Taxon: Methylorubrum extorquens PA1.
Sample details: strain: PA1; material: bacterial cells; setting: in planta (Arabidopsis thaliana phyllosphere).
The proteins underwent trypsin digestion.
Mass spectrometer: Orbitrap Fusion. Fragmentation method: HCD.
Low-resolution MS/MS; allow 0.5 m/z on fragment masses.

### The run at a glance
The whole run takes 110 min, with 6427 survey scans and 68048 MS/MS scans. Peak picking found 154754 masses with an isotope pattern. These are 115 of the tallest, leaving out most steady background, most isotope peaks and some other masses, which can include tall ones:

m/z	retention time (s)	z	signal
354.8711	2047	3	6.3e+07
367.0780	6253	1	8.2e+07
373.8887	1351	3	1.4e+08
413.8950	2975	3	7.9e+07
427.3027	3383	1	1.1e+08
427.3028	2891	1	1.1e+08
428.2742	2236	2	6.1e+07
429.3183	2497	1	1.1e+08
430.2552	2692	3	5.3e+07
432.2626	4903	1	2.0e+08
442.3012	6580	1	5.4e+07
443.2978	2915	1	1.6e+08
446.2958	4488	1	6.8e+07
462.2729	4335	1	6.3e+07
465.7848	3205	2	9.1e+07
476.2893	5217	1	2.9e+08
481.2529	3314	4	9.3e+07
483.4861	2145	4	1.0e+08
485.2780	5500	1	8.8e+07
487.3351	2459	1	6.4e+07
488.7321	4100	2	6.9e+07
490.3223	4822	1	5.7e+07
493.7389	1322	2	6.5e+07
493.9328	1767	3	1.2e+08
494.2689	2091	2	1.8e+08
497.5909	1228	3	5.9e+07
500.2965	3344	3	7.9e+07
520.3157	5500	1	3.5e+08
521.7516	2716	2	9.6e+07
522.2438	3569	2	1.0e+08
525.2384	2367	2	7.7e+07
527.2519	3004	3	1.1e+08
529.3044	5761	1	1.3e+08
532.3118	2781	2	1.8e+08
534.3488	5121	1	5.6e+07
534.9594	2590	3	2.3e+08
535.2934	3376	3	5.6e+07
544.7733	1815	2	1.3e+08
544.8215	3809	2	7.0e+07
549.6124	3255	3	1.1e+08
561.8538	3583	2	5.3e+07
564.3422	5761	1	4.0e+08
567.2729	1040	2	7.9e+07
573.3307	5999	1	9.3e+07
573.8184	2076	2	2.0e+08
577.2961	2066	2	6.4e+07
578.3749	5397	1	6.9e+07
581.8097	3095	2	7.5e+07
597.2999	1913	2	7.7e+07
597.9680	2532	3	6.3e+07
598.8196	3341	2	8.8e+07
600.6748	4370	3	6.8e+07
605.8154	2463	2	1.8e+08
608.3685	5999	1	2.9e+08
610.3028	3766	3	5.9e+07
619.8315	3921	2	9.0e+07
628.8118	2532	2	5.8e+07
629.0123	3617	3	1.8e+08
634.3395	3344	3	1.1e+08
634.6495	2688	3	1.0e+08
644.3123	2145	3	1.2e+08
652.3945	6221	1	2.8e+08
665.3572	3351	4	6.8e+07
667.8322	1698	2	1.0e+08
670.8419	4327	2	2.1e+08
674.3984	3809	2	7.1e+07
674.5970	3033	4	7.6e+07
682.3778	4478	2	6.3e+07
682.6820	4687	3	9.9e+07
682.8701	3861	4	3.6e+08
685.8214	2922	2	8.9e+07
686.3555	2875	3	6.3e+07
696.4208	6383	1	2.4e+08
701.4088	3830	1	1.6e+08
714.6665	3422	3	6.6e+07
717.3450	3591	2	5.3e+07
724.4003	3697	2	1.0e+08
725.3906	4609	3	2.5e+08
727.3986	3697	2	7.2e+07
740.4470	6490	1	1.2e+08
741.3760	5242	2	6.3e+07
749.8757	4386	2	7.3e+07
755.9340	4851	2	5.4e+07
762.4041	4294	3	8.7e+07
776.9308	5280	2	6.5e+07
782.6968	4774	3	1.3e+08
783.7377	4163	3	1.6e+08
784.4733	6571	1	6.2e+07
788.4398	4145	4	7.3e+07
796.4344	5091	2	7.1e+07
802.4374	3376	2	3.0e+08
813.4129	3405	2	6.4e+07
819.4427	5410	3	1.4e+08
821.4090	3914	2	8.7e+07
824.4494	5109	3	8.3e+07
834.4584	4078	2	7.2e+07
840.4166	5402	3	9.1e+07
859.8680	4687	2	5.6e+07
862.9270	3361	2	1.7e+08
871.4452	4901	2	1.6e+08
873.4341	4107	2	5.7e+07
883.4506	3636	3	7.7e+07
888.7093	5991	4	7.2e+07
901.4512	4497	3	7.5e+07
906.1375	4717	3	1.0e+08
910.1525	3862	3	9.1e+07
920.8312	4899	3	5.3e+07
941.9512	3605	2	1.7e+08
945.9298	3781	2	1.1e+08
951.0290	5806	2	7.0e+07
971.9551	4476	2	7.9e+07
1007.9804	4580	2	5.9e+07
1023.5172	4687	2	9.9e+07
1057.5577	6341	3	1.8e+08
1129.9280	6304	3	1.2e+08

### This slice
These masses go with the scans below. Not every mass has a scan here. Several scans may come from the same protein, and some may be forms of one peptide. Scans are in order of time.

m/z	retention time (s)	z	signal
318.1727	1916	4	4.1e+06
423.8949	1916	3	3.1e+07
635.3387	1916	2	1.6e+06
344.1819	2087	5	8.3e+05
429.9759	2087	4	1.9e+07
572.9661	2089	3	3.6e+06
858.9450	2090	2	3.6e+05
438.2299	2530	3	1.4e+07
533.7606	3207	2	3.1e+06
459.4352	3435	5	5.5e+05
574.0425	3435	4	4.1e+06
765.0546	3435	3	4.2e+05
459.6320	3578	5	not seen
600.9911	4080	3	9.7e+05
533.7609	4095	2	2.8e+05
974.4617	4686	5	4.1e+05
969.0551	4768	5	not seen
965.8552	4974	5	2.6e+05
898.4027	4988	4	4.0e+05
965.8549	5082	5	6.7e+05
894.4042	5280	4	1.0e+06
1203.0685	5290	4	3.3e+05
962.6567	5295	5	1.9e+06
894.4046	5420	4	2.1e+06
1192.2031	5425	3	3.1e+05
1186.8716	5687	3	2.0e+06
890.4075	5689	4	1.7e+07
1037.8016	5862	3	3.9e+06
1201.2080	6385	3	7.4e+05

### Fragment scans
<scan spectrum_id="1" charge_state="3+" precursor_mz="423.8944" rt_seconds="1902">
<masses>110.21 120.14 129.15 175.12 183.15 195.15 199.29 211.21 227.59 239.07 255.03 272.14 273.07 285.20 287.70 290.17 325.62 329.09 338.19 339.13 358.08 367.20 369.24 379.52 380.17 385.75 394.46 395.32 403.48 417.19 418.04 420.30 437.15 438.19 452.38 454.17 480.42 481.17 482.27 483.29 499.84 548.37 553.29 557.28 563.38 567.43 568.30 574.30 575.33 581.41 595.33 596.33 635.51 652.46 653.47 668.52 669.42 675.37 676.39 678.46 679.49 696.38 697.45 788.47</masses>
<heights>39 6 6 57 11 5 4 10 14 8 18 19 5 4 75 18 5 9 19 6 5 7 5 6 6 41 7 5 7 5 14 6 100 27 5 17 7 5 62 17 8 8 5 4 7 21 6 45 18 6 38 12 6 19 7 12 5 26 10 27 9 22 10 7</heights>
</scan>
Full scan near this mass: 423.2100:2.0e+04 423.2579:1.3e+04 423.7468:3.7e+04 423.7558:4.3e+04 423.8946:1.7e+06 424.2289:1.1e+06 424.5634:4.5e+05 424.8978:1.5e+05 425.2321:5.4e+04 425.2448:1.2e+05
Assigned peaks: 110.21: imm H, 120.14: imm F, 175.12: y(1), 255.03: b(2)-NH3, 272.14: b(2), 287.70: y(4)(2+), 290.17: y(2), 338.19: y(5)(2+), 369.24: b(3), 385.75: y(9)(3+) or y(6)-H2O(2+), 417.19: b(7)(2+), 418.04: precursor-H2O(3+), 437.15: y(3), 438.19: y(3) iso1, 482.27: b(4), 483.29: b(4) iso1, 499.84: y(8)(2+), 548.37: b(9)(2+), 557.28: y(4)-NH3, 574.30: y(4), 575.33: y(4) iso1, 595.33: b(5), 596.33: b(5) iso1, 675.37: y(5), 676.39: y(5) iso1, 696.38: b(6), 697.45: b(6) iso1, 788.47: y(6)
Putative peptide: DRPLLTHFDR (confidence 0.99)
From: Putative PQQ-linked dehydrogenase (TK0001_4166, A0A2N9ATZ4, Methylorubrum extorquens)

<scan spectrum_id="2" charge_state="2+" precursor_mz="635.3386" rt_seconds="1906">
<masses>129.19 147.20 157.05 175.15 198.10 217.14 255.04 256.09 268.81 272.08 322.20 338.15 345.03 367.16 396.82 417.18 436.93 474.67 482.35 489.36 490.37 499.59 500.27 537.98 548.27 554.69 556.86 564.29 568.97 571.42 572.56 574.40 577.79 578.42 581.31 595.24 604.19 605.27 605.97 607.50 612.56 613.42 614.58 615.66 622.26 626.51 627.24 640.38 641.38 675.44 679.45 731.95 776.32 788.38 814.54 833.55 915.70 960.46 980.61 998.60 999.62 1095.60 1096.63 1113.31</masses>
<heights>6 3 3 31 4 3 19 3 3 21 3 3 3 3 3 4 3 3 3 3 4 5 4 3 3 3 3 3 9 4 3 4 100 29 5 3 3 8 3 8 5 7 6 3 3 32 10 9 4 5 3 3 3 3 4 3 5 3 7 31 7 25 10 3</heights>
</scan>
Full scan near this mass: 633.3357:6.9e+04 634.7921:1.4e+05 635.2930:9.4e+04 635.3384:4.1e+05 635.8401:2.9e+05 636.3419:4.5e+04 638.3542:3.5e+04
Same neutral mass as scan 1, in a different charge state and at about the same time. Recurring here: scan 1's b(2), b(4), y(1), y(4), y(5) and y(6).
Assigned peaks: 157.05: y(1)-H2O, 175.15: y(1), 255.04: b(2)-NH3, 272.08: b(2), 482.35: b(4), 568.97: y(9)-H2O(2+), 574.40: y(4), 577.79: y(9)(2+), 578.42: b(5)-NH3, 626.51: precursor-H2O(2+), 627.24: precursor-NH3(2+), 675.44: y(5), 679.45: b(6)-NH3, 788.38: y(6), 833.55: b(7), 998.60: y(8), 999.62: y(8) iso1, 1095.60: b(9), 1096.63: b(9) iso1
Putative peptide: DRPLLTHFDR (confidence 0.99)
From: Putative PQQ-linked dehydrogenase (TK0001_4166, A0A2N9ATZ4, Methylorubrum extorquens)

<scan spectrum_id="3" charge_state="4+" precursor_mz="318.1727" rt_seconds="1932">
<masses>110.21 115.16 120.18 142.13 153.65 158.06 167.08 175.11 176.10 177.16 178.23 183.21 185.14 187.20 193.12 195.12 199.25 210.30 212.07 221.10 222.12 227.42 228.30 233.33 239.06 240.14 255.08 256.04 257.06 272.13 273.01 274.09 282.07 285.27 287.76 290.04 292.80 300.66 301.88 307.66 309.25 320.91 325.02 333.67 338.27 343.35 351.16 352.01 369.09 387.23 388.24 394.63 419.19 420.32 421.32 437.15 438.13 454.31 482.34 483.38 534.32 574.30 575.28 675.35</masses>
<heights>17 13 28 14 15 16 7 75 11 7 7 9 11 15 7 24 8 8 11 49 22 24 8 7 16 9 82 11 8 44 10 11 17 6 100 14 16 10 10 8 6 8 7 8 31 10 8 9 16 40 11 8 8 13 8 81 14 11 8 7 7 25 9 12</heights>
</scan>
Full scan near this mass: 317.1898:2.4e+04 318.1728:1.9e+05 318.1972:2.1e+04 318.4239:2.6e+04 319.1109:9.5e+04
The same neutral mass as scan 1, in a different charge state. Shared peaks include that scan's b(3), y(1), y(2), y(3), y(4), y(4)(2+), y(5) and y(5)(2+).
Assigned peaks: 120.18: imm F, 158.06: y(1)-NH3, 175.11: y(1), 185.14: b(3)(2+), 255.08: b(2)-NH3, 272.13: b(2), 287.76: y(4)(2+), 290.04: y(2), 338.27: y(5)(2+), 351.16: b(3)-H2O, 369.09: b(3), 394.63: y(6)(2+), 419.19: y(3)-H2O, 437.15: y(3), 438.13: y(3) iso1, 574.30: y(4), 575.28: y(4) iso1, 675.35: y(5)
Putative peptide: DRPLLTHFDR (confidence 0.99)
From: Putative PQQ-linked dehydrogenase (TK0001_4166, A0A2N9ATZ4, Methylorubrum extorquens)

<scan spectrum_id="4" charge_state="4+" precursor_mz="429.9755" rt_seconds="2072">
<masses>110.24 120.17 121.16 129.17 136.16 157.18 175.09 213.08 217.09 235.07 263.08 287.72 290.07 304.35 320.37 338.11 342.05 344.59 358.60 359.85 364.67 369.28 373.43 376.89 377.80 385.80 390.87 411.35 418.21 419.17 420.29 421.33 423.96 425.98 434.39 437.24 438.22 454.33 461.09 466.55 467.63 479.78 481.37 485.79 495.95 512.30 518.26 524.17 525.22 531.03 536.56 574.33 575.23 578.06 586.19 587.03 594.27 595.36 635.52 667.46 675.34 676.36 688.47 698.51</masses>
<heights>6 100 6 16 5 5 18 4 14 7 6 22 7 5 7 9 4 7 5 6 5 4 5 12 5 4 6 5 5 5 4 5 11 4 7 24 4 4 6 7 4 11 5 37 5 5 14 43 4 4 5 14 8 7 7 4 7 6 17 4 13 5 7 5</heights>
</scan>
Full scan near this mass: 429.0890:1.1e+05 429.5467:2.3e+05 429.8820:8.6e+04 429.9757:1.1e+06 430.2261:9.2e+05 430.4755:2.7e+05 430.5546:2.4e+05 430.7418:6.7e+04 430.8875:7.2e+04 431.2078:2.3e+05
Against scan 2, this peptide measures about 447.21 Da heavier. The peaks in common include scan 2's y(1), y(4) and y(5).
Assigned peaks: 120.17: imm F, 175.09: y(1), 263.08: b(2), 287.72: y(4)(2+), 338.11: y(5)(2+), 423.96: y(10)(3+), 437.24: y(3), 438.22: y(3) iso1, 485.79: y(12)(3+), 524.17: y(13)(3+), 574.33: y(4), 635.52: y(10)(2+), 675.34: y(5), 676.36: y(5) iso1
Putative peptide: FDGKDRPLLTHFDR (confidence 0.99)
From: Putative PQQ-linked dehydrogenase (TK0001_4166, A0A2N9ATZ4, Methylorubrum extorquens)

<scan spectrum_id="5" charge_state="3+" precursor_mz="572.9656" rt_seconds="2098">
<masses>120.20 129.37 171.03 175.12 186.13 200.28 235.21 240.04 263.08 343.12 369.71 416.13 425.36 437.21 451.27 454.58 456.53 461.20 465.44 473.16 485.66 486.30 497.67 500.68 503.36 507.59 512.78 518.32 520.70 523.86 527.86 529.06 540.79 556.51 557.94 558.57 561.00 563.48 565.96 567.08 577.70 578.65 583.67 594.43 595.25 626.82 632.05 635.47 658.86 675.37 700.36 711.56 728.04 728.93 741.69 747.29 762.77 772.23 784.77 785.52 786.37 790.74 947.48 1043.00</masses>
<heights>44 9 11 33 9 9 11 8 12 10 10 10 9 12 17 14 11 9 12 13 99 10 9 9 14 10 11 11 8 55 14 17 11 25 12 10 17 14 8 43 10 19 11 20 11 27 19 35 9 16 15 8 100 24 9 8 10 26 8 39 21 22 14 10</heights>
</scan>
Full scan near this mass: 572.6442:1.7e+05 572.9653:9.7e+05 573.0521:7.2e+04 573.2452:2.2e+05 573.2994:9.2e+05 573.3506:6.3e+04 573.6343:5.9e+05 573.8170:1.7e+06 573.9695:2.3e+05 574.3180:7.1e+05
Same neutral mass as scan 4, in a different charge state and at about the same time. Shared peaks include that scan's b(2), y(1), y(3), y(5), y(10)(2+) and y(12)(3+).
Assigned peaks: 120.20: imm F, 175.12: y(1), 235.21: a(2), 263.08: b(2), 437.21: y(3), 451.27: y(7)(2+), 465.44: b(8)(2+), 485.66: y(12)(3+), 563.48: b(5) or b(10)-H2O(2+), 567.08: precursor-H2O(3+), 632.05: b(11)-H2O(2+), 635.47: y(10)(2+), 675.37: y(5), 728.04: y(12)(2+), 772.23: b(13)(2+), 785.52: y(13)(2+)
Putative peptide: FDGKDRPLLTHFDR (confidence 0.99)
From: Putative PQQ-linked dehydrogenase (TK0001_4166, A0A2N9ATZ4, Methylorubrum extorquens)

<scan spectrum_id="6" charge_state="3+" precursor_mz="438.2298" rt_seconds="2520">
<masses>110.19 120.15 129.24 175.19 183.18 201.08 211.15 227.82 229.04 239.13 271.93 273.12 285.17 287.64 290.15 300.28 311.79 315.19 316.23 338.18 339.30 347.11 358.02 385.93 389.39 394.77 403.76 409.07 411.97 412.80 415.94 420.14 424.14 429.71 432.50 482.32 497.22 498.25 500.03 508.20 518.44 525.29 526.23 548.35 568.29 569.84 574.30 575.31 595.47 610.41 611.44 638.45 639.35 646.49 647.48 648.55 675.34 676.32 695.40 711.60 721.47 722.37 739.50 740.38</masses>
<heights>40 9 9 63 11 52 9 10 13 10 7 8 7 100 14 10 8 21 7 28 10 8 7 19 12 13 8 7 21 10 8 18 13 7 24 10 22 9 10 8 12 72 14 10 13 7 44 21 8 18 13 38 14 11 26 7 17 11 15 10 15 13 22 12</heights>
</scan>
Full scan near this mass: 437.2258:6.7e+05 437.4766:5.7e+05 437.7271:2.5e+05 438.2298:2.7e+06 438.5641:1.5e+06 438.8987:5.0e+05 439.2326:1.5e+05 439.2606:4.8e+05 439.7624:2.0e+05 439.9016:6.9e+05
Relative to scan 2, this peptide measures about 43.00 Da heavier. Shared peaks include scan 2's y(1), y(4) and y(5). Moved by the same mass: that scan's b(2) to 315.19, b(4) to 525.29.
Assigned peaks: 110.19: imm H, 120.15: imm F, 175.19: y(1), 273.12: y(2)-NH3, 287.64: y(4)(2+), 290.15: y(2), 315.19: b(2), 338.18: y(5)(2+), 385.93: y(9)(3+) or y(6)-H2O(2+), 394.77: y(6)(2+), 429.71: b(7)-H2O(2+), 432.50: precursor-H2O(3+), 500.03: y(8)(2+), 525.29: b(4), 526.23: b(4) iso1, 569.84: b(9)(2+), 574.30: y(4), 575.31: y(4) iso1, 638.45: b(5), 639.35: b(5) iso1, 675.34: y(5), 721.47: b(6)-H2O, 739.50: b(6), 740.38: b(6) iso1
Putative peptide: (carb)-DRPLLTHFDR (confidence 0.75)
From: Putative PQQ-linked dehydrogenase (TK0001_4166, A0A2N9ATZ4, Methylorubrum extorquens), if the peptide is right

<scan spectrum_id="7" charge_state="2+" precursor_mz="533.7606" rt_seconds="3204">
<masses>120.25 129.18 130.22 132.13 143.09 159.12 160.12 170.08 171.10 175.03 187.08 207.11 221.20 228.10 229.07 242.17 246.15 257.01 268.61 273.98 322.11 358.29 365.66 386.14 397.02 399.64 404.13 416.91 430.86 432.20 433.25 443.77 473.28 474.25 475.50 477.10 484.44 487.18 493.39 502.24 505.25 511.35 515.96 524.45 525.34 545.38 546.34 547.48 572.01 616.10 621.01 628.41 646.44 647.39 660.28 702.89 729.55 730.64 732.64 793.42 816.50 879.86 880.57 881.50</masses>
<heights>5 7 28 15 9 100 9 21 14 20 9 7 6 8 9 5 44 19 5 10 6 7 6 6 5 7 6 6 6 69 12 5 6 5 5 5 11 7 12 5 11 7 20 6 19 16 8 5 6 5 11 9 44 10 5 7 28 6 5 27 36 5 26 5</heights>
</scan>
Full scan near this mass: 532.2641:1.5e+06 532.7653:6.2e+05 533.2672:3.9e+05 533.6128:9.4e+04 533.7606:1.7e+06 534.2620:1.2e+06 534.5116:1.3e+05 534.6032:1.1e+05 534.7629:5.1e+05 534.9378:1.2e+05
Assigned peaks: 175.03: y(1), 228.10: y(2)-H2O, 229.07: y(2)-NH3, 246.15: y(2) or a(2), 273.98: b(2), 432.20: y(3), 433.25: y(3) iso1, 545.38: y(4), 628.41: y(5)-H2O, 646.44: y(5), 647.39: y(5) iso1, 793.42: y(6), 880.57: y(7), 881.50: y(7) iso1
Putative peptide: WSM(ox)TIWAR (confidence 0.99)
From: Putative PQQ-linked dehydrogenase (TK0001_4166, A0A2N9ATZ4, Methylorubrum extorquens)

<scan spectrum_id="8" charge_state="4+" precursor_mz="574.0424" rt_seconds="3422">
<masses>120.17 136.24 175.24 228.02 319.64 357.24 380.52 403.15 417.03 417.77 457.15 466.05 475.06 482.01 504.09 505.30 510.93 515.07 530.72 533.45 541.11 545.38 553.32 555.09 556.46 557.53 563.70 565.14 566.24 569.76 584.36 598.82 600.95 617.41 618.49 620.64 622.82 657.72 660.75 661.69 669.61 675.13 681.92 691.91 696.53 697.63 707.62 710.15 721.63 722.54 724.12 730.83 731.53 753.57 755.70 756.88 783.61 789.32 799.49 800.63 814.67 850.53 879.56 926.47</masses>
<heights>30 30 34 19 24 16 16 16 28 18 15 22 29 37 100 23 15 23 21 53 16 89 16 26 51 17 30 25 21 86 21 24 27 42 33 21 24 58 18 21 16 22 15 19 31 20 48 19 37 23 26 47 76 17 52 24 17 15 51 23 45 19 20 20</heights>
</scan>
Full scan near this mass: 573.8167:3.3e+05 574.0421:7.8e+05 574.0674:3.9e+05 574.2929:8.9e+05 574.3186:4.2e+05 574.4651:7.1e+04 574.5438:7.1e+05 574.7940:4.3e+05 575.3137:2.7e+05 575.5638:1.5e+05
Against scan 1, this peptide measures about 1023.48 Da heavier. Shared peaks include that scan's b(6) and y(1). Moved by the same mass, divided by the ion's charge: scan 1's y(4)(2+) to 799.49 (y(13)(2+) here).
Assigned peaks: 120.17: imm F, 136.24: imm Y, 175.24: y(1), 403.15: y(3), 504.09: y(4), 533.45: y(13)(3+), 569.76: precursor-H2O(4+), 617.41: b(10)-H2O(2+), 657.72: y(11)(2+), 696.53: b(6), 730.83: y(12)(2+), 799.49: y(13)(2+)
Putative peptide: DRPLLTHFDRNGFGYTLDR (confidence 0.99)
From: Putative PQQ-linked dehydrogenase (TK0001_4166, A0A2N9ATZ4, Methylorubrum extorquens)

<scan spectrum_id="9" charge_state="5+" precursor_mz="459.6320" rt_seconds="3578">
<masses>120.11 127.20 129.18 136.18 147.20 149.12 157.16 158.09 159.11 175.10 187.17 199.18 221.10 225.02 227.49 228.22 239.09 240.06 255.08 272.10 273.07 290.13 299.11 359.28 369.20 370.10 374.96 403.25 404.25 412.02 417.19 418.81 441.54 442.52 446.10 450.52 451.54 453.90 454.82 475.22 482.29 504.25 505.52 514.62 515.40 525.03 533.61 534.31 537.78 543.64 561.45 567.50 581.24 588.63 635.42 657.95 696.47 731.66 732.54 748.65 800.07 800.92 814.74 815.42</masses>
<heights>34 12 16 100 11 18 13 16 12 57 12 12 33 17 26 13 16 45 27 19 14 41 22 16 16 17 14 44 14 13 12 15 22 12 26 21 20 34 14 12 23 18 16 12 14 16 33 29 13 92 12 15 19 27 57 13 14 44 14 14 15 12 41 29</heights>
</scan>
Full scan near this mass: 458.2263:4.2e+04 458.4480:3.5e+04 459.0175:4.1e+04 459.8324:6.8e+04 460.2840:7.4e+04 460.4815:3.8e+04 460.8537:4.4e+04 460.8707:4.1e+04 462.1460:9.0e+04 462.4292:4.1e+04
Compared with scan 8, this peptide measures about 0.98 Da heavier. Recurring here: that scan's b(6), y(1), y(3), y(4), y(11)(2+) and y(13)(3+).
Assigned peaks: 120.11: imm F, 136.18: imm Y, 158.09: y(1)-NH3, 175.10: y(1), 255.08: b(2)-NH3, 272.10: b(2), 290.13: y(2), 369.20: b(3), 403.25: y(3), 404.25: y(3) iso1, 417.19: b(7)(2+), 482.29: b(4), 504.25: y(4), 533.61: y(13)(3+), 543.64: b(14)(3+), 657.95: y(11)(2+), 696.47: b(6), 731.66: y(12)(2+), 800.07: y(13)(2+), 814.74: b(14)(2+), 815.42: b(7)-H2O
Putative peptide: DRPLLTHFDRN(deam)GFGYTLDR (confidence 0.90)
From: Putative PQQ-linked dehydrogenase (TK0001_4166, A0A2N9ATZ4, Methylorubrum extorquens)

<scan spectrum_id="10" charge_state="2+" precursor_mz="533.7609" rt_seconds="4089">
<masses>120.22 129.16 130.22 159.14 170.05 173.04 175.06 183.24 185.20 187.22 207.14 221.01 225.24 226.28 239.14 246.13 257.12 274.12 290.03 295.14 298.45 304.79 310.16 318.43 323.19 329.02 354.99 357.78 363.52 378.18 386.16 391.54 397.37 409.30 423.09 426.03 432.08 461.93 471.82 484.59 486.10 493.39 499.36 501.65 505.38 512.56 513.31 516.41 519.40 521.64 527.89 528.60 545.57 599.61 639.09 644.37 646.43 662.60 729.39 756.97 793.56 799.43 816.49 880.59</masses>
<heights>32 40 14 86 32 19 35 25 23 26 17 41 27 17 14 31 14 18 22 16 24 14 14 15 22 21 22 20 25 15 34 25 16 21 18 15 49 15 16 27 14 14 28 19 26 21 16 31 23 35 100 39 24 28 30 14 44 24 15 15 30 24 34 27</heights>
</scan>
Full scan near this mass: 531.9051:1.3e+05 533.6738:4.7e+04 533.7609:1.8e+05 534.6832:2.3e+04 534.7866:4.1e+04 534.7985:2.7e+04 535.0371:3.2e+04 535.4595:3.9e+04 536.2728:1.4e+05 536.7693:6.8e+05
Same precursor as scan 7, but 15 min later. Shared peaks include that scan's b(2), y(1), y(3), y(5), y(6) and y(7).
Assigned peaks: 175.06: y(1), 246.13: y(2) or a(2), 274.12: b(2), 397.37: y(6)(2+), 432.08: y(3), 646.43: y(5), 793.56: y(6), 880.59: y(7)
Putative peptide: WSM(ox)TIWAR (confidence 0.99)
From: Putative PQQ-linked dehydrogenase (TK0001_4166, A0A2N9ATZ4, Methylorubrum extorquens)

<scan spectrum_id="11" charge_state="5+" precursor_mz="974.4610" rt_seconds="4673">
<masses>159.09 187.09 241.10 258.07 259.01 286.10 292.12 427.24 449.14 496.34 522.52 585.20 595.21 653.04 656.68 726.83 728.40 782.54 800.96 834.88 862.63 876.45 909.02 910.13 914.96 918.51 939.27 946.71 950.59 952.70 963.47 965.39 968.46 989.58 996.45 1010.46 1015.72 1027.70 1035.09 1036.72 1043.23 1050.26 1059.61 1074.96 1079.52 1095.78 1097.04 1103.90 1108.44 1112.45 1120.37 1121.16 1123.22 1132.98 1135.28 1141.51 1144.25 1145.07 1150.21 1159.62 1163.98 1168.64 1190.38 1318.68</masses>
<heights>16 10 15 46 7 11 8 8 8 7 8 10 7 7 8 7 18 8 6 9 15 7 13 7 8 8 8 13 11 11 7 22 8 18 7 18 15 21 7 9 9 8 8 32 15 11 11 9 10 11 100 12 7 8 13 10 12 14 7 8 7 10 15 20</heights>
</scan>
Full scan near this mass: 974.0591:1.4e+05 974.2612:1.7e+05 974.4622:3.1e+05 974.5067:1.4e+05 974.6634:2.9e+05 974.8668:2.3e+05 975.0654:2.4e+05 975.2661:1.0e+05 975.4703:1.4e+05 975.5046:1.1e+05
Assigned peaks: none made
Putative peptide: unknown

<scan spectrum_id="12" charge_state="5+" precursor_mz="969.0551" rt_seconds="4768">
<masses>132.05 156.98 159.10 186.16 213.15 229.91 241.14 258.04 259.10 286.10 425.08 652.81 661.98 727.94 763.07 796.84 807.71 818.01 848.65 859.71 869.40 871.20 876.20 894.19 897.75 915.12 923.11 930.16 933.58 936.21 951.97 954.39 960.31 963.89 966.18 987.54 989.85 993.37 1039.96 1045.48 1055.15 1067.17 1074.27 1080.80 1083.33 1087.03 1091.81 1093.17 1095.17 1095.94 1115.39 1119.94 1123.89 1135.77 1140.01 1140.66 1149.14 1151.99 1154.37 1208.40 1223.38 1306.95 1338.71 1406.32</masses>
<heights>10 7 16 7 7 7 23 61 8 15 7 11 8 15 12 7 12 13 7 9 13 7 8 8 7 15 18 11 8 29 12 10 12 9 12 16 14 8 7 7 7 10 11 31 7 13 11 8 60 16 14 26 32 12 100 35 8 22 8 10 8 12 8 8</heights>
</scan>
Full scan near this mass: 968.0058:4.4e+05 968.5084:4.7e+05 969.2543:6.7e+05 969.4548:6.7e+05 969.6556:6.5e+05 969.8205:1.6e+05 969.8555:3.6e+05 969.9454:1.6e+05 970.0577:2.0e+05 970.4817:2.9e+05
Assigned peaks: 156.98: y(1)-H2O, 159.10: imm W, 258.04: a(2), 286.10: b(2), 727.94: y(12)(2+), 923.11: y(15)(2+), 1091.81: b(26)(3+), 1095.17: y(18)(2+), 1140.66: b(18)(2+), 1149.14: b(28)(3+), 1151.99: y(19)(2+), 1208.40: y(20)(2+), 1223.38: y(30)(3+)
Putative peptide: WVYQM(ox)TPHDEWDFDGINEM(ox)ILTDQKFDGKDRPLLTHFDR (confidence 0.90)
From: Putative PQQ-linked dehydrogenase (TK0001_4166, A0A2N9ATZ4, Methylorubrum extorquens)

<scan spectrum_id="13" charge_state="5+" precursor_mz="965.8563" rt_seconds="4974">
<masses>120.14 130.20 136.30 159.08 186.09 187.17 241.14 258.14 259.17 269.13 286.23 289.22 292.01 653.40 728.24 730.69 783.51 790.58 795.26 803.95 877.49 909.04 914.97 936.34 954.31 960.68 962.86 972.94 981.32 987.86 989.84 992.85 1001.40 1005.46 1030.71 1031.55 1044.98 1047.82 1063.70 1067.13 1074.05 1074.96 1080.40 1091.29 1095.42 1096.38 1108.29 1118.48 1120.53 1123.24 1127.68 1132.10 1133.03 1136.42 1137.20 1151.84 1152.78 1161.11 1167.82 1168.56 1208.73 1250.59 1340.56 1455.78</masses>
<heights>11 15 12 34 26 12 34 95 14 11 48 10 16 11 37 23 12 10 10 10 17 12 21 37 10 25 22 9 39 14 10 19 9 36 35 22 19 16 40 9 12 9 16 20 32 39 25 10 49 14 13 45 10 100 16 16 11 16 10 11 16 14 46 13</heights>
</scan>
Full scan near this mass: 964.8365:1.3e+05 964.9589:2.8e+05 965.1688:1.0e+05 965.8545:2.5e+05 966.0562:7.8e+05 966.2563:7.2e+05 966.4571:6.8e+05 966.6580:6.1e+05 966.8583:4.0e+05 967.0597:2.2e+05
Assigned peaks: 120.14: imm F, 136.30: imm Y, 159.08: imm W, 258.14: a(2), 286.23: b(2), 954.31: b(15)(2+), 992.85: y(25)(3+), 1095.42: y(18)(2+), 1118.48: y(28)(3+), 1151.84: y(19)(2+)
Putative peptide: WVYQMTPHDEWDFDGINEM(ox)ILTDQKFDGKDRPLLTHFDR (confidence 0.50); alternatively WVYQM(ox)TPHDEWDFDGINEMILTDQKFDGKDRPLLTHFDR (confidence 0.40)
The fragments leave the site open.
From: Putative PQQ-linked dehydrogenase (TK0001_4166, A0A2N9ATZ4, Methylorubrum extorquens)

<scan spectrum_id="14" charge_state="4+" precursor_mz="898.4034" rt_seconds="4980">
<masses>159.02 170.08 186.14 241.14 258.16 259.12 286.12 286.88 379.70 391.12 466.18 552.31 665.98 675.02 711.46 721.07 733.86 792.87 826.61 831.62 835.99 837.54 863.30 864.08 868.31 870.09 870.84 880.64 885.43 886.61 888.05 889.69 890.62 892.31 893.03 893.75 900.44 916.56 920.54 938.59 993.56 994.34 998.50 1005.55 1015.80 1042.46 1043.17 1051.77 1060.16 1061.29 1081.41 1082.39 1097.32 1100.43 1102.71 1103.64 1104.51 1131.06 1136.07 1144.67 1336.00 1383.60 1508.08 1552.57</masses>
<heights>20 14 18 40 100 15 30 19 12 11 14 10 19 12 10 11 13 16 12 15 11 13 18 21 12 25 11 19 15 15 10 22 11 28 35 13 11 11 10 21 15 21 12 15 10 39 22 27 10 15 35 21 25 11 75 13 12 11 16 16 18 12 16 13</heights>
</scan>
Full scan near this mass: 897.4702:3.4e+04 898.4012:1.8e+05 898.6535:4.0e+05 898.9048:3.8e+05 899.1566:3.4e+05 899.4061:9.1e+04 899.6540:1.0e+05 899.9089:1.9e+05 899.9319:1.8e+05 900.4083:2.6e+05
Assigned peaks: 186.14: y(2)-H2O, 258.16: a(2), 286.12: b(2), 466.18: y(4), 721.07: y(12)(2+), 837.54: y(7), 863.30: y(15)(2+), 920.54: y(16)(2+) or y(8)-H2O, 938.59: y(8), 994.34: y(17)(2+), 1051.77: y(9) or y(18)(2+), 1102.71: y(27)(3+), 1144.67: y(19)(2+), 1383.60: y(23)(2+), 1508.08: y(25)(2+)
Putative peptide: WVYQM(ox)TPHDEWDFDGINEM(ox)ILTDQKFDGK (confidence 0.99)
From: Putative PQQ-linked dehydrogenase (TK0001_4166, A0A2N9ATZ4, Methylorubrum extorquens)

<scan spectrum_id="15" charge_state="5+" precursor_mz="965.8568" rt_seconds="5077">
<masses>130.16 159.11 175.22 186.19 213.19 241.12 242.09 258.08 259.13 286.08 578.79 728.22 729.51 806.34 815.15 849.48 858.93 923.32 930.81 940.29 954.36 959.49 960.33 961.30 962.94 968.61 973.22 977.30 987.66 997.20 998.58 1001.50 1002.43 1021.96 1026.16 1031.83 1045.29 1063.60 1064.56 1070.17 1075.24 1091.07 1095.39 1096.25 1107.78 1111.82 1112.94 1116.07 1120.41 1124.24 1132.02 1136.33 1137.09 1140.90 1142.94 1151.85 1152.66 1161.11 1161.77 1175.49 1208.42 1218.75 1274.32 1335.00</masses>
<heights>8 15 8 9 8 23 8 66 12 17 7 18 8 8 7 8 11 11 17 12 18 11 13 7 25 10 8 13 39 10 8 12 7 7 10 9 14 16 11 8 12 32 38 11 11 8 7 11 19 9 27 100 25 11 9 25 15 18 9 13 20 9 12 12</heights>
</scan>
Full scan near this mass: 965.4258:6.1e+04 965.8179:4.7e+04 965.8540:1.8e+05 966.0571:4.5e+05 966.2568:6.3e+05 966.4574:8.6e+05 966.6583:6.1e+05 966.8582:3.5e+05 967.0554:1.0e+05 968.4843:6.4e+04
Relative to scan 12, this peptide measures about 15.99 Da lighter. Shared peaks include scan 12's b(2), y(18)(2+), y(19)(2+) and y(20)(2+).
Assigned peaks: 159.11: imm W, 175.22: y(1), 258.08: a(2), 286.08: b(2), 858.93: y(14)(2+), 954.36: b(15)(2+), 998.58: y(8), 1095.39: y(18)(2+), 1151.85: y(19)(2+), 1208.42: y(20)(2+)
Putative peptide: WVYQMTPHDEWDFDGINEM(ox)ILTDQKFDGKDRPLLTHFDR (confidence 0.50); alternatively WVYQM(ox)TPHDEWDFDGINEMILTDQKFDGKDRPLLTHFDR (confidence 0.40)
The fragments leave the site open.
From: Putative PQQ-linked dehydrogenase (TK0001_4166, A0A2N9ATZ4, Methylorubrum extorquens)

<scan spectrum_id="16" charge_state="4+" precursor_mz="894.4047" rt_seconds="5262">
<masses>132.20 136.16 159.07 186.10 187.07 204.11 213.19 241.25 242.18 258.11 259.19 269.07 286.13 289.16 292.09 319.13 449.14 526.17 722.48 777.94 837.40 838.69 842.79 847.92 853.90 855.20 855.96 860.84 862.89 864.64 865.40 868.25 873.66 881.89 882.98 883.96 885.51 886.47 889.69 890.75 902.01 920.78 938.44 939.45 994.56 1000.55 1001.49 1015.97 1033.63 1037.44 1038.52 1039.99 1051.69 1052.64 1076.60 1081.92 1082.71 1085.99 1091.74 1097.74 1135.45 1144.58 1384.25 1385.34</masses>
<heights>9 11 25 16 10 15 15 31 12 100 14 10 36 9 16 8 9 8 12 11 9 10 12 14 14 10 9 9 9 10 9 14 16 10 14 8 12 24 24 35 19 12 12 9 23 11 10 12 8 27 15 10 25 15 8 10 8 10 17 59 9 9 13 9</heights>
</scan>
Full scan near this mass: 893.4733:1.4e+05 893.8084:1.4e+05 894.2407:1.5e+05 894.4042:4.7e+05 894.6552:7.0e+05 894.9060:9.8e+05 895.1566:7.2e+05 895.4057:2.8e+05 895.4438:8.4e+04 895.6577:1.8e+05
Compared with scan 14, this peptide measures about 15.99 Da lighter. The peaks in common include that scan's b(2), y(7), y(8), y(15)(2+) and y(19)(2+).
Assigned peaks: 136.16: imm Y, 159.07: imm W, 186.10: y(2)-H2O, 204.11: y(2), 258.11: a(2), 286.13: b(2), 319.13: y(3), 449.14: b(3) or y(4)-NH3, 526.17: y(9)(2+), 722.48: y(6), 777.94: y(13)(2+), 837.40: y(7), 862.89: y(15)(2+), 890.75: y(22)(3+), 920.78: y(16)(2+), 938.44: y(8), 939.45: y(8) iso1, 1051.69: y(18)(2+) or y(9), 1144.58: y(19)(2+)
Putative peptide: WVYQMTPHDEWDFDGINEM(ox)ILTDQKFDGK (confidence 0.98)
From: Putative PQQ-linked dehydrogenase (TK0001_4166, A0A2N9ATZ4, Methylorubrum extorquens)

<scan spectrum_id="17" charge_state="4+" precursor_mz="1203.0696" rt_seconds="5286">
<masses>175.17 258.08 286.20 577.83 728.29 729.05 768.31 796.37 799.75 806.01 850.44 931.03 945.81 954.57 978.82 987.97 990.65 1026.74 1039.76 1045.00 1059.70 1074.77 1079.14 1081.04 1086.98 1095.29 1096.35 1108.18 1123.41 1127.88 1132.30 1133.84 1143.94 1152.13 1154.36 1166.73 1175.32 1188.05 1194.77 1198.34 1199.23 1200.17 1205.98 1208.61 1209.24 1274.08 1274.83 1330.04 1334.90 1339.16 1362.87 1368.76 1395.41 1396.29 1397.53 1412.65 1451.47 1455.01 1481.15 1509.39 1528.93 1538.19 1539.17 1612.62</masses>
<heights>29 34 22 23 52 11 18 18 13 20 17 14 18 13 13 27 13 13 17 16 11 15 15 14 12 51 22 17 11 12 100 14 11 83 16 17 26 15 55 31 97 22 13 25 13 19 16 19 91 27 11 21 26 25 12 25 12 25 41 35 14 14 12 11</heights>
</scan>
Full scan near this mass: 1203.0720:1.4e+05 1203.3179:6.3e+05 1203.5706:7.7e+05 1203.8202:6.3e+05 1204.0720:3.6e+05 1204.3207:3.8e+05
Against scan 12, the neutral mass is about 31.99 Da lighter. The peaks in common include that scan's b(2), y(18)(2+) and y(20)(2+). Moved by the same mass, divided by the ion's charge: scan 12's b(26)(3+) to 1081.04.
Assigned peaks: 175.17: y(1), 258.08: a(2), 286.20: b(2), 577.83: y(9)(2+), 728.29: y(12)(2+) or b(11)-H2O(2+), 768.31: y(19)(3+), 806.01: y(20)(3+), 954.57: b(15)(2+), 1074.77: y(27)(3+), 1081.04: b(26)(3+), 1095.29: y(18)(2+), 1132.30: b(18)(2+) or b(28)-H2O(3+), 1198.34: b(19)(2+), 1208.61: y(20)(2+), 1274.08: y(21)(2+), 1395.41: y(23)(2+), 1455.01: y(12), 1528.93: y(26)-H2O(2+), 1538.19: y(26)(2+) or b(25)-H2O(2+)
Putative peptide: WVYQMTPHDEWDFDGINEMILTDQKFDGKDRPLLTHFDR (confidence 0.90)
From: Putative PQQ-linked dehydrogenase (TK0001_4166, A0A2N9ATZ4, Methylorubrum extorquens)

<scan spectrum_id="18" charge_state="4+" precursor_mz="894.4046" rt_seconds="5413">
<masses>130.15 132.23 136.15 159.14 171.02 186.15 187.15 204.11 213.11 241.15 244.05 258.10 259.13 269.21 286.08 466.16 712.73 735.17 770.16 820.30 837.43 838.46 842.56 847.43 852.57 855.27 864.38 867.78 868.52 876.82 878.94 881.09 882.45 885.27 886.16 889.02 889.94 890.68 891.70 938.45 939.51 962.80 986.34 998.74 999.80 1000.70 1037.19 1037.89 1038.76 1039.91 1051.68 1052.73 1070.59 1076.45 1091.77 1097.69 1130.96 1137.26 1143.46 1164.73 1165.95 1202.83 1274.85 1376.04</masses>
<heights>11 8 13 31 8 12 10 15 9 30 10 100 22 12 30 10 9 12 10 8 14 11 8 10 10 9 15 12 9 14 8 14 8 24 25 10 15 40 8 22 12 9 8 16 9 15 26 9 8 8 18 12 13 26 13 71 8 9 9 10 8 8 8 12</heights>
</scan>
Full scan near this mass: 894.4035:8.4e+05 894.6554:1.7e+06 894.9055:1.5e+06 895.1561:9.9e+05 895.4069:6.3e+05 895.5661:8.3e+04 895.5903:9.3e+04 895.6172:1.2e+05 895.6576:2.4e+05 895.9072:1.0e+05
Same precursor as scan 16, but 3 min later. A modification may sit on another residue here, which would move the fragments between the two sites. The peaks in common include that scan's b(2), y(2), y(7) and y(8).
Assigned peaks: 136.15: imm Y, 159.14: imm W, 186.15: y(2)-H2O, 204.11: y(2), 258.10: a(2), 286.08: b(2), 466.16: y(4), 837.43: y(7), 855.27: y(15)(2+), 876.82: b(13)(2+), 885.27: y(22)(3+), 889.94: precursor-H2O(4+), 938.45: y(8), 939.51: y(8) iso1, 1051.68: y(9), 1052.73: y(9) iso1, 1164.73: y(10)
Putative peptide: WVYQM(ox)TPHDEWDFDGINEMILTDQKFDGK (confidence 0.95)
From: Putative PQQ-linked dehydrogenase (TK0001_4166, A0A2N9ATZ4, Methylorubrum extorquens)

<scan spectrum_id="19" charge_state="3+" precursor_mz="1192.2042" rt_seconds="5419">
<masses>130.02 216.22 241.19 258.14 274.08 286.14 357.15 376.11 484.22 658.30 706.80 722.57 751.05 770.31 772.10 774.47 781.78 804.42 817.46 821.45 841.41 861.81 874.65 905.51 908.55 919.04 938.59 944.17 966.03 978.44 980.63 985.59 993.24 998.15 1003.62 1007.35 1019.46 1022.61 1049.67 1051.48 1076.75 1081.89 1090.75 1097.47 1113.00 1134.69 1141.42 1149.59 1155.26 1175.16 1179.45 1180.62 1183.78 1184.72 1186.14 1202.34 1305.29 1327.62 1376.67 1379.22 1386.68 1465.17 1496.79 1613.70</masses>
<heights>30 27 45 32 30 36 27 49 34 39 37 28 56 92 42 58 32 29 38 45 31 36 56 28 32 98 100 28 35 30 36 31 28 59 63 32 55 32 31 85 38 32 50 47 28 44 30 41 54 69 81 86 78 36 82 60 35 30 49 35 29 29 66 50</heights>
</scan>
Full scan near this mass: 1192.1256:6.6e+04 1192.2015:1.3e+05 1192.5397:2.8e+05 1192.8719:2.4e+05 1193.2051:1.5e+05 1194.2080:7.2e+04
Same neutral mass as scan 16, at another charge, but 3 min later. A modification may sit on another residue here, which would move the fragments between the two sites. Recurring here: scan 16's b(2), y(6) and y(8).
Assigned peaks: 130.02: y(1)-NH3, 258.14: a(2), 286.14: b(2), 722.57: y(6), 905.51: b(7)-NH3, 938.59: y(8), 1051.48: y(9), 1097.47: y(27)(3+)
Putative peptide: WVYQM(ox)TPHDEWDFDGINEMILTDQKFDGK (confidence 0.55)
From: Putative PQQ-linked dehydrogenase (TK0001_4166, A0A2N9ATZ4, Methylorubrum extorquens), if the peptide is right

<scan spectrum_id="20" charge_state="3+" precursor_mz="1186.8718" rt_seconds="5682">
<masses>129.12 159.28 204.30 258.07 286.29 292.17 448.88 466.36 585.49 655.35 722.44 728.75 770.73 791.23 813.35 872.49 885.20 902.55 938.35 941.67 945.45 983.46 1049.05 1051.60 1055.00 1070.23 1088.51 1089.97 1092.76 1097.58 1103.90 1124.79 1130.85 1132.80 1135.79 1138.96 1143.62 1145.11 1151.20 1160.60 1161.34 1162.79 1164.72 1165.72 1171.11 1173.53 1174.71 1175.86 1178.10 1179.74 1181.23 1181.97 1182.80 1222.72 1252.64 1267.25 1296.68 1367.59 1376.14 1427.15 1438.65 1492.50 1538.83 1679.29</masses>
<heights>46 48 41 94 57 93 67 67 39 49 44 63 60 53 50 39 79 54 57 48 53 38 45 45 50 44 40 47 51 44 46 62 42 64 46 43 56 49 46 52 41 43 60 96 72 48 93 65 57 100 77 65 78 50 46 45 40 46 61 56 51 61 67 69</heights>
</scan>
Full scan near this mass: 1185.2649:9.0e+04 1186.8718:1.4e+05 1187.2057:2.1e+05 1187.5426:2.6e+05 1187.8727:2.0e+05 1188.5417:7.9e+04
Compared with scan 18, this peptide measures about 16.00 Da lighter. The peaks in common include that scan's b(2), y(2), y(4), y(8), y(9) and y(10).
Assigned peaks: 129.12: y(1)-H2O, 159.28: imm W, 204.30: y(2), 286.29: b(2), 466.36: y(4), 722.44: y(6), 938.35: y(8), 1051.60: y(9), 1132.80: b(18)(2+), 1164.72: y(10), 1181.23: precursor-H2O(3+), 1538.83: y(13)
Putative peptide: WVYQMTPHDEWDFDGINEMILTDQKFDGK (confidence 0.90)
From: Putative PQQ-linked dehydrogenase (TK0001_4166, A0A2N9ATZ4, Methylorubrum extorquens)

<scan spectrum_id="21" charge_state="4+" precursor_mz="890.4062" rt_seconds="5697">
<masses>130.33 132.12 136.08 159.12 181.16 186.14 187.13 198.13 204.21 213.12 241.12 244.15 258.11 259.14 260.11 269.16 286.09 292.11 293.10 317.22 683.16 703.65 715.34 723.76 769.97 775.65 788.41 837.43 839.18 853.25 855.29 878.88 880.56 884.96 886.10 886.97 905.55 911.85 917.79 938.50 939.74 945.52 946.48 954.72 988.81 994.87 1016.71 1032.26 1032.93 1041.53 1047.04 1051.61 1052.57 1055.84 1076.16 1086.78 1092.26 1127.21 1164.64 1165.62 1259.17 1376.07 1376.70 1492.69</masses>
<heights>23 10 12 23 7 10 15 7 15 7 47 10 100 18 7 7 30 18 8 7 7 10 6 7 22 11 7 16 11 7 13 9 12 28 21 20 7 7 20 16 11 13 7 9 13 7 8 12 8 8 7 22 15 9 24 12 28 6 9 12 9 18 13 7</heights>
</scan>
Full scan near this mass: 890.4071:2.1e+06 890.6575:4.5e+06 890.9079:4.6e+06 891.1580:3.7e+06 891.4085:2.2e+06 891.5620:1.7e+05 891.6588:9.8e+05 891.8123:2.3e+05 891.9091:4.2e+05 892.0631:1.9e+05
The same neutral mass as scan 20, at another charge and at about the same time. The peaks in common include scan 20's b(2), y(2), y(8), y(9) and y(10).
Assigned peaks: 136.08: imm Y, 159.12: imm W, 186.14: y(2)-H2O, 187.13: y(2)-NH3, 204.21: y(2), 258.11: a(2), 269.16: b(2)-NH3, 286.09: b(2), 769.97: y(13)(2+), 837.43: y(7), 855.29: y(15)(2+), 938.50: y(8), 954.72: b(15)(2+), 994.87: y(25)(3+), 1051.61: y(9), 1052.57: y(9) iso1, 1092.26: y(27)(3+), 1164.64: y(10), 1376.07: y(23)(2+)
Putative peptide: WVYQMTPHDEWDFDGINEMILTDQKFDGK (confidence 0.99)
From: Putative PQQ-linked dehydrogenase (TK0001_4166, A0A2N9ATZ4, Methylorubrum extorquens)

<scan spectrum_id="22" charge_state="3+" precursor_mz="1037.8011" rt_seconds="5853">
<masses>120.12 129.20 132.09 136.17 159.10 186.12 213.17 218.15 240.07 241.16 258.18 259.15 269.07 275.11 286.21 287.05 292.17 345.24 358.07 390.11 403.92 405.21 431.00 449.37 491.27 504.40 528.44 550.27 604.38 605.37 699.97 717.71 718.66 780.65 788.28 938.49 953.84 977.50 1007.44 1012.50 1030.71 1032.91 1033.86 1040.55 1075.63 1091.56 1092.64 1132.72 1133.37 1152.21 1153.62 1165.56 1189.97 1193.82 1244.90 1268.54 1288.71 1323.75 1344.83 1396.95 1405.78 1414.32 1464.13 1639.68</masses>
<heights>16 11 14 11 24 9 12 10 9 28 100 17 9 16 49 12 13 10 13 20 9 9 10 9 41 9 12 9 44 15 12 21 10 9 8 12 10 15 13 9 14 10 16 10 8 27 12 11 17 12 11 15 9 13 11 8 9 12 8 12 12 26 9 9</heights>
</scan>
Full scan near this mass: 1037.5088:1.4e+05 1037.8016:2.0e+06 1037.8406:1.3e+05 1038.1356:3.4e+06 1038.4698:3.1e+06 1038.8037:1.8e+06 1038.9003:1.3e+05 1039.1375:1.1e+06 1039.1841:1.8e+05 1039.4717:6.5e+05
Relative to scan 20, the neutral mass is about 447.21 Da lighter. The peaks in common include scan 20's b(2) and b(18)(2+). Moved by the same mass: scan 20's y(6) to 275.11 (y(2) here), y(8) to 491.27 (y(4) here), y(9) to 604.38 (y(5) here), y(13) to 1091.56 (y(9) here).
Assigned peaks: 120.12: imm F, 136.17: imm Y, 159.10: imm W, 258.18: a(2), 275.11: y(2), 286.21: b(2), 390.11: y(3), 449.37: b(3), 491.27: y(4), 604.38: y(5), 605.37: y(5) iso1, 977.50: y(8), 1091.56: y(9), 1092.64: y(9) iso1, 1132.72: b(18)(2+), 1152.21: y(19)(2+), 1268.54: y(21)(2+)
Putative peptide: WVYQMTPHDEWDFDGINEMILTDQK (confidence 0.99)
From: Putative PQQ-linked dehydrogenase (TK0001_4166, A0A2N9ATZ4, Methylorubrum extorquens)

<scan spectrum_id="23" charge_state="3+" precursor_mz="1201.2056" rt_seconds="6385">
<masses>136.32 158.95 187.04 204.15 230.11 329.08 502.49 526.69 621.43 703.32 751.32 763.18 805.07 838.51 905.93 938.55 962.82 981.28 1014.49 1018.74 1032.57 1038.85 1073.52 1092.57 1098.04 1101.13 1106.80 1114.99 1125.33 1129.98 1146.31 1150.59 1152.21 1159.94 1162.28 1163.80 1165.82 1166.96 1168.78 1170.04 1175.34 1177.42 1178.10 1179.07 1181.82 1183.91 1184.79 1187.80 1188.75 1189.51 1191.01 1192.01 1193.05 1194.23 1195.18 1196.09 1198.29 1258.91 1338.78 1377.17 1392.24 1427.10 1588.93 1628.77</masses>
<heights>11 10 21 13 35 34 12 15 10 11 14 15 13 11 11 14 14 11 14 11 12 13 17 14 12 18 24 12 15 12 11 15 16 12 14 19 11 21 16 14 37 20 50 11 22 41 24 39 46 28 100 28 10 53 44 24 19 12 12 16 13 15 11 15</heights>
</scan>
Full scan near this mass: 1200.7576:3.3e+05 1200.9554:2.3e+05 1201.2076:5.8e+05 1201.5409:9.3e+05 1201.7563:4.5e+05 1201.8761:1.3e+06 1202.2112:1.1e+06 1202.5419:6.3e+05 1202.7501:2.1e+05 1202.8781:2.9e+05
Assigned peaks: 136.32: imm Y, 158.95: imm W, 187.04: y(2)-NH3, 204.15: y(2), 230.11: b(1), 329.08: b(2), 751.32: b(5), 938.55: y(8), 1032.57: b(16)(2+), 1258.91: y(21)(2+)
Putative peptide: (carb)-WVYQMTPHDEWDFDGINEMILTDQKFDGK (confidence 0.40)
From: Putative PQQ-linked dehydrogenase (TK0001_4166, A0A2N9ATZ4, Methylorubrum extorquens), if the peptide is right

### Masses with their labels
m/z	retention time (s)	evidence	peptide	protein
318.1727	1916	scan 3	DRPLLTHFDR	Putative PQQ-linked dehydrogenase (A0A2N9ATZ4)
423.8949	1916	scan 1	DRPLLTHFDR	Putative PQQ-linked dehydrogenase (A0A2N9ATZ4)
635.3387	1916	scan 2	DRPLLTHFDR	Putative PQQ-linked dehydrogenase (A0A2N9ATZ4)
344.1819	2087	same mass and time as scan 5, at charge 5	FDGKDRPLLTHFDR	Putative PQQ-linked dehydrogenase (A0A2N9ATZ4)
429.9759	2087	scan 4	FDGKDRPLLTHFDR	Putative PQQ-linked dehydrogenase (A0A2N9ATZ4)
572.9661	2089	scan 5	FDGKDRPLLTHFDR	Putative PQQ-linked dehydrogenase (A0A2N9ATZ4)
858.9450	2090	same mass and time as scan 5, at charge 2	FDGKDRPLLTHFDR	Putative PQQ-linked dehydrogenase (A0A2N9ATZ4)
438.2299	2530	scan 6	(carb)-DRPLLTHFDR (uncertain)	Putative PQQ-linked dehydrogenase (A0A2N9ATZ4), if the peptide is right
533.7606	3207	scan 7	WSM(ox)TIWAR	Putative PQQ-linked dehydrogenase (A0A2N9ATZ4)
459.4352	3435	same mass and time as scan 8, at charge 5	DRPLLTHFDRNGFGYTLDR	Putative PQQ-linked dehydrogenase (A0A2N9ATZ4)
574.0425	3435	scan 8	DRPLLTHFDRNGFGYTLDR	Putative PQQ-linked dehydrogenase (A0A2N9ATZ4)
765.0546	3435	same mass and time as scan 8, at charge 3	DRPLLTHFDRNGFGYTLDR	Putative PQQ-linked dehydrogenase (A0A2N9ATZ4)
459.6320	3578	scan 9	DRPLLTHFDRN(deam)GFGYTLDR	Putative PQQ-linked dehydrogenase (A0A2N9ATZ4)
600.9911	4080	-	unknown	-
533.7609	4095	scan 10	WSM(ox)TIWAR	Putative PQQ-linked dehydrogenase (A0A2N9ATZ4)
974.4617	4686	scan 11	unknown	-
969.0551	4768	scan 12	WVYQM(ox)TPHDEWDFDGINEM(ox)ILTDQKFDGKDRPLLTHFDR	Putative PQQ-linked dehydrogenase (A0A2N9ATZ4)
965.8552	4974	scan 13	WVYQMTPHDEWDFDGINEM(ox)ILTDQKFDGKDRPLLTHFDR (site uncertain)	Putative PQQ-linked dehydrogenase (A0A2N9ATZ4)
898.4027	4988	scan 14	WVYQM(ox)TPHDEWDFDGINEM(ox)ILTDQKFDGK	Putative PQQ-linked dehydrogenase (A0A2N9ATZ4)
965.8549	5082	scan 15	WVYQMTPHDEWDFDGINEM(ox)ILTDQKFDGKDRPLLTHFDR (site uncertain)	Putative PQQ-linked dehydrogenase (A0A2N9ATZ4)
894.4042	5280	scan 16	WVYQMTPHDEWDFDGINEM(ox)ILTDQKFDGK	Putative PQQ-linked dehydrogenase (A0A2N9ATZ4)
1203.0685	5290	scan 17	WVYQMTPHDEWDFDGINEMILTDQKFDGKDRPLLTHFDR	Putative PQQ-linked dehydrogenase (A0A2N9ATZ4)
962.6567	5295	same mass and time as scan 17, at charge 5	WVYQMTPHDEWDFDGINEMILTDQKFDGKDRPLLTHFDR	Putative PQQ-linked dehydrogenase (A0A2N9ATZ4)
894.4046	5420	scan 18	WVYQM(ox)TPHDEWDFDGINEMILTDQKFDGK	Putative PQQ-linked dehydrogenase (A0A2N9ATZ4)
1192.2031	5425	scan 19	WVYQM(ox)TPHDEWDFDGINEMILTDQKFDGK (uncertain)	Putative PQQ-linked dehydrogenase (A0A2N9ATZ4), if the peptide is right
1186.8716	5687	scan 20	WVYQMTPHDEWDFDGINEMILTDQKFDGK	Putative PQQ-linked dehydrogenase (A0A2N9ATZ4)
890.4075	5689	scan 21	WVYQMTPHDEWDFDGINEMILTDQKFDGK	Putative PQQ-linked dehydrogenase (A0A2N9ATZ4)
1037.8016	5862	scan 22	WVYQMTPHDEWDFDGINEMILTDQK	Putative PQQ-linked dehydrogenase (A0A2N9ATZ4)
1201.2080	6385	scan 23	(carb)-WVYQMTPHDEWDFDGINEMILTDQKFDGK (only a guess)	Putative PQQ-linked dehydrogenase (A0A2N9ATZ4), if the peptide is right

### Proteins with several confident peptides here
- Scans 1, 2, 3, 4, 5, 7, 8, 9, 10, 12, 13, 14, 15, 16, 17, 18, 20, 21 and 22: 7 peptides of Putative PQQ-linked dehydrogenase (TK0001_4166, A0A2N9ATZ4, Methylorubrum extorquens). These scans cover residues 296-303 and 312-359 of its 606 residues. Scans 6, 19 and 23 may belong here too.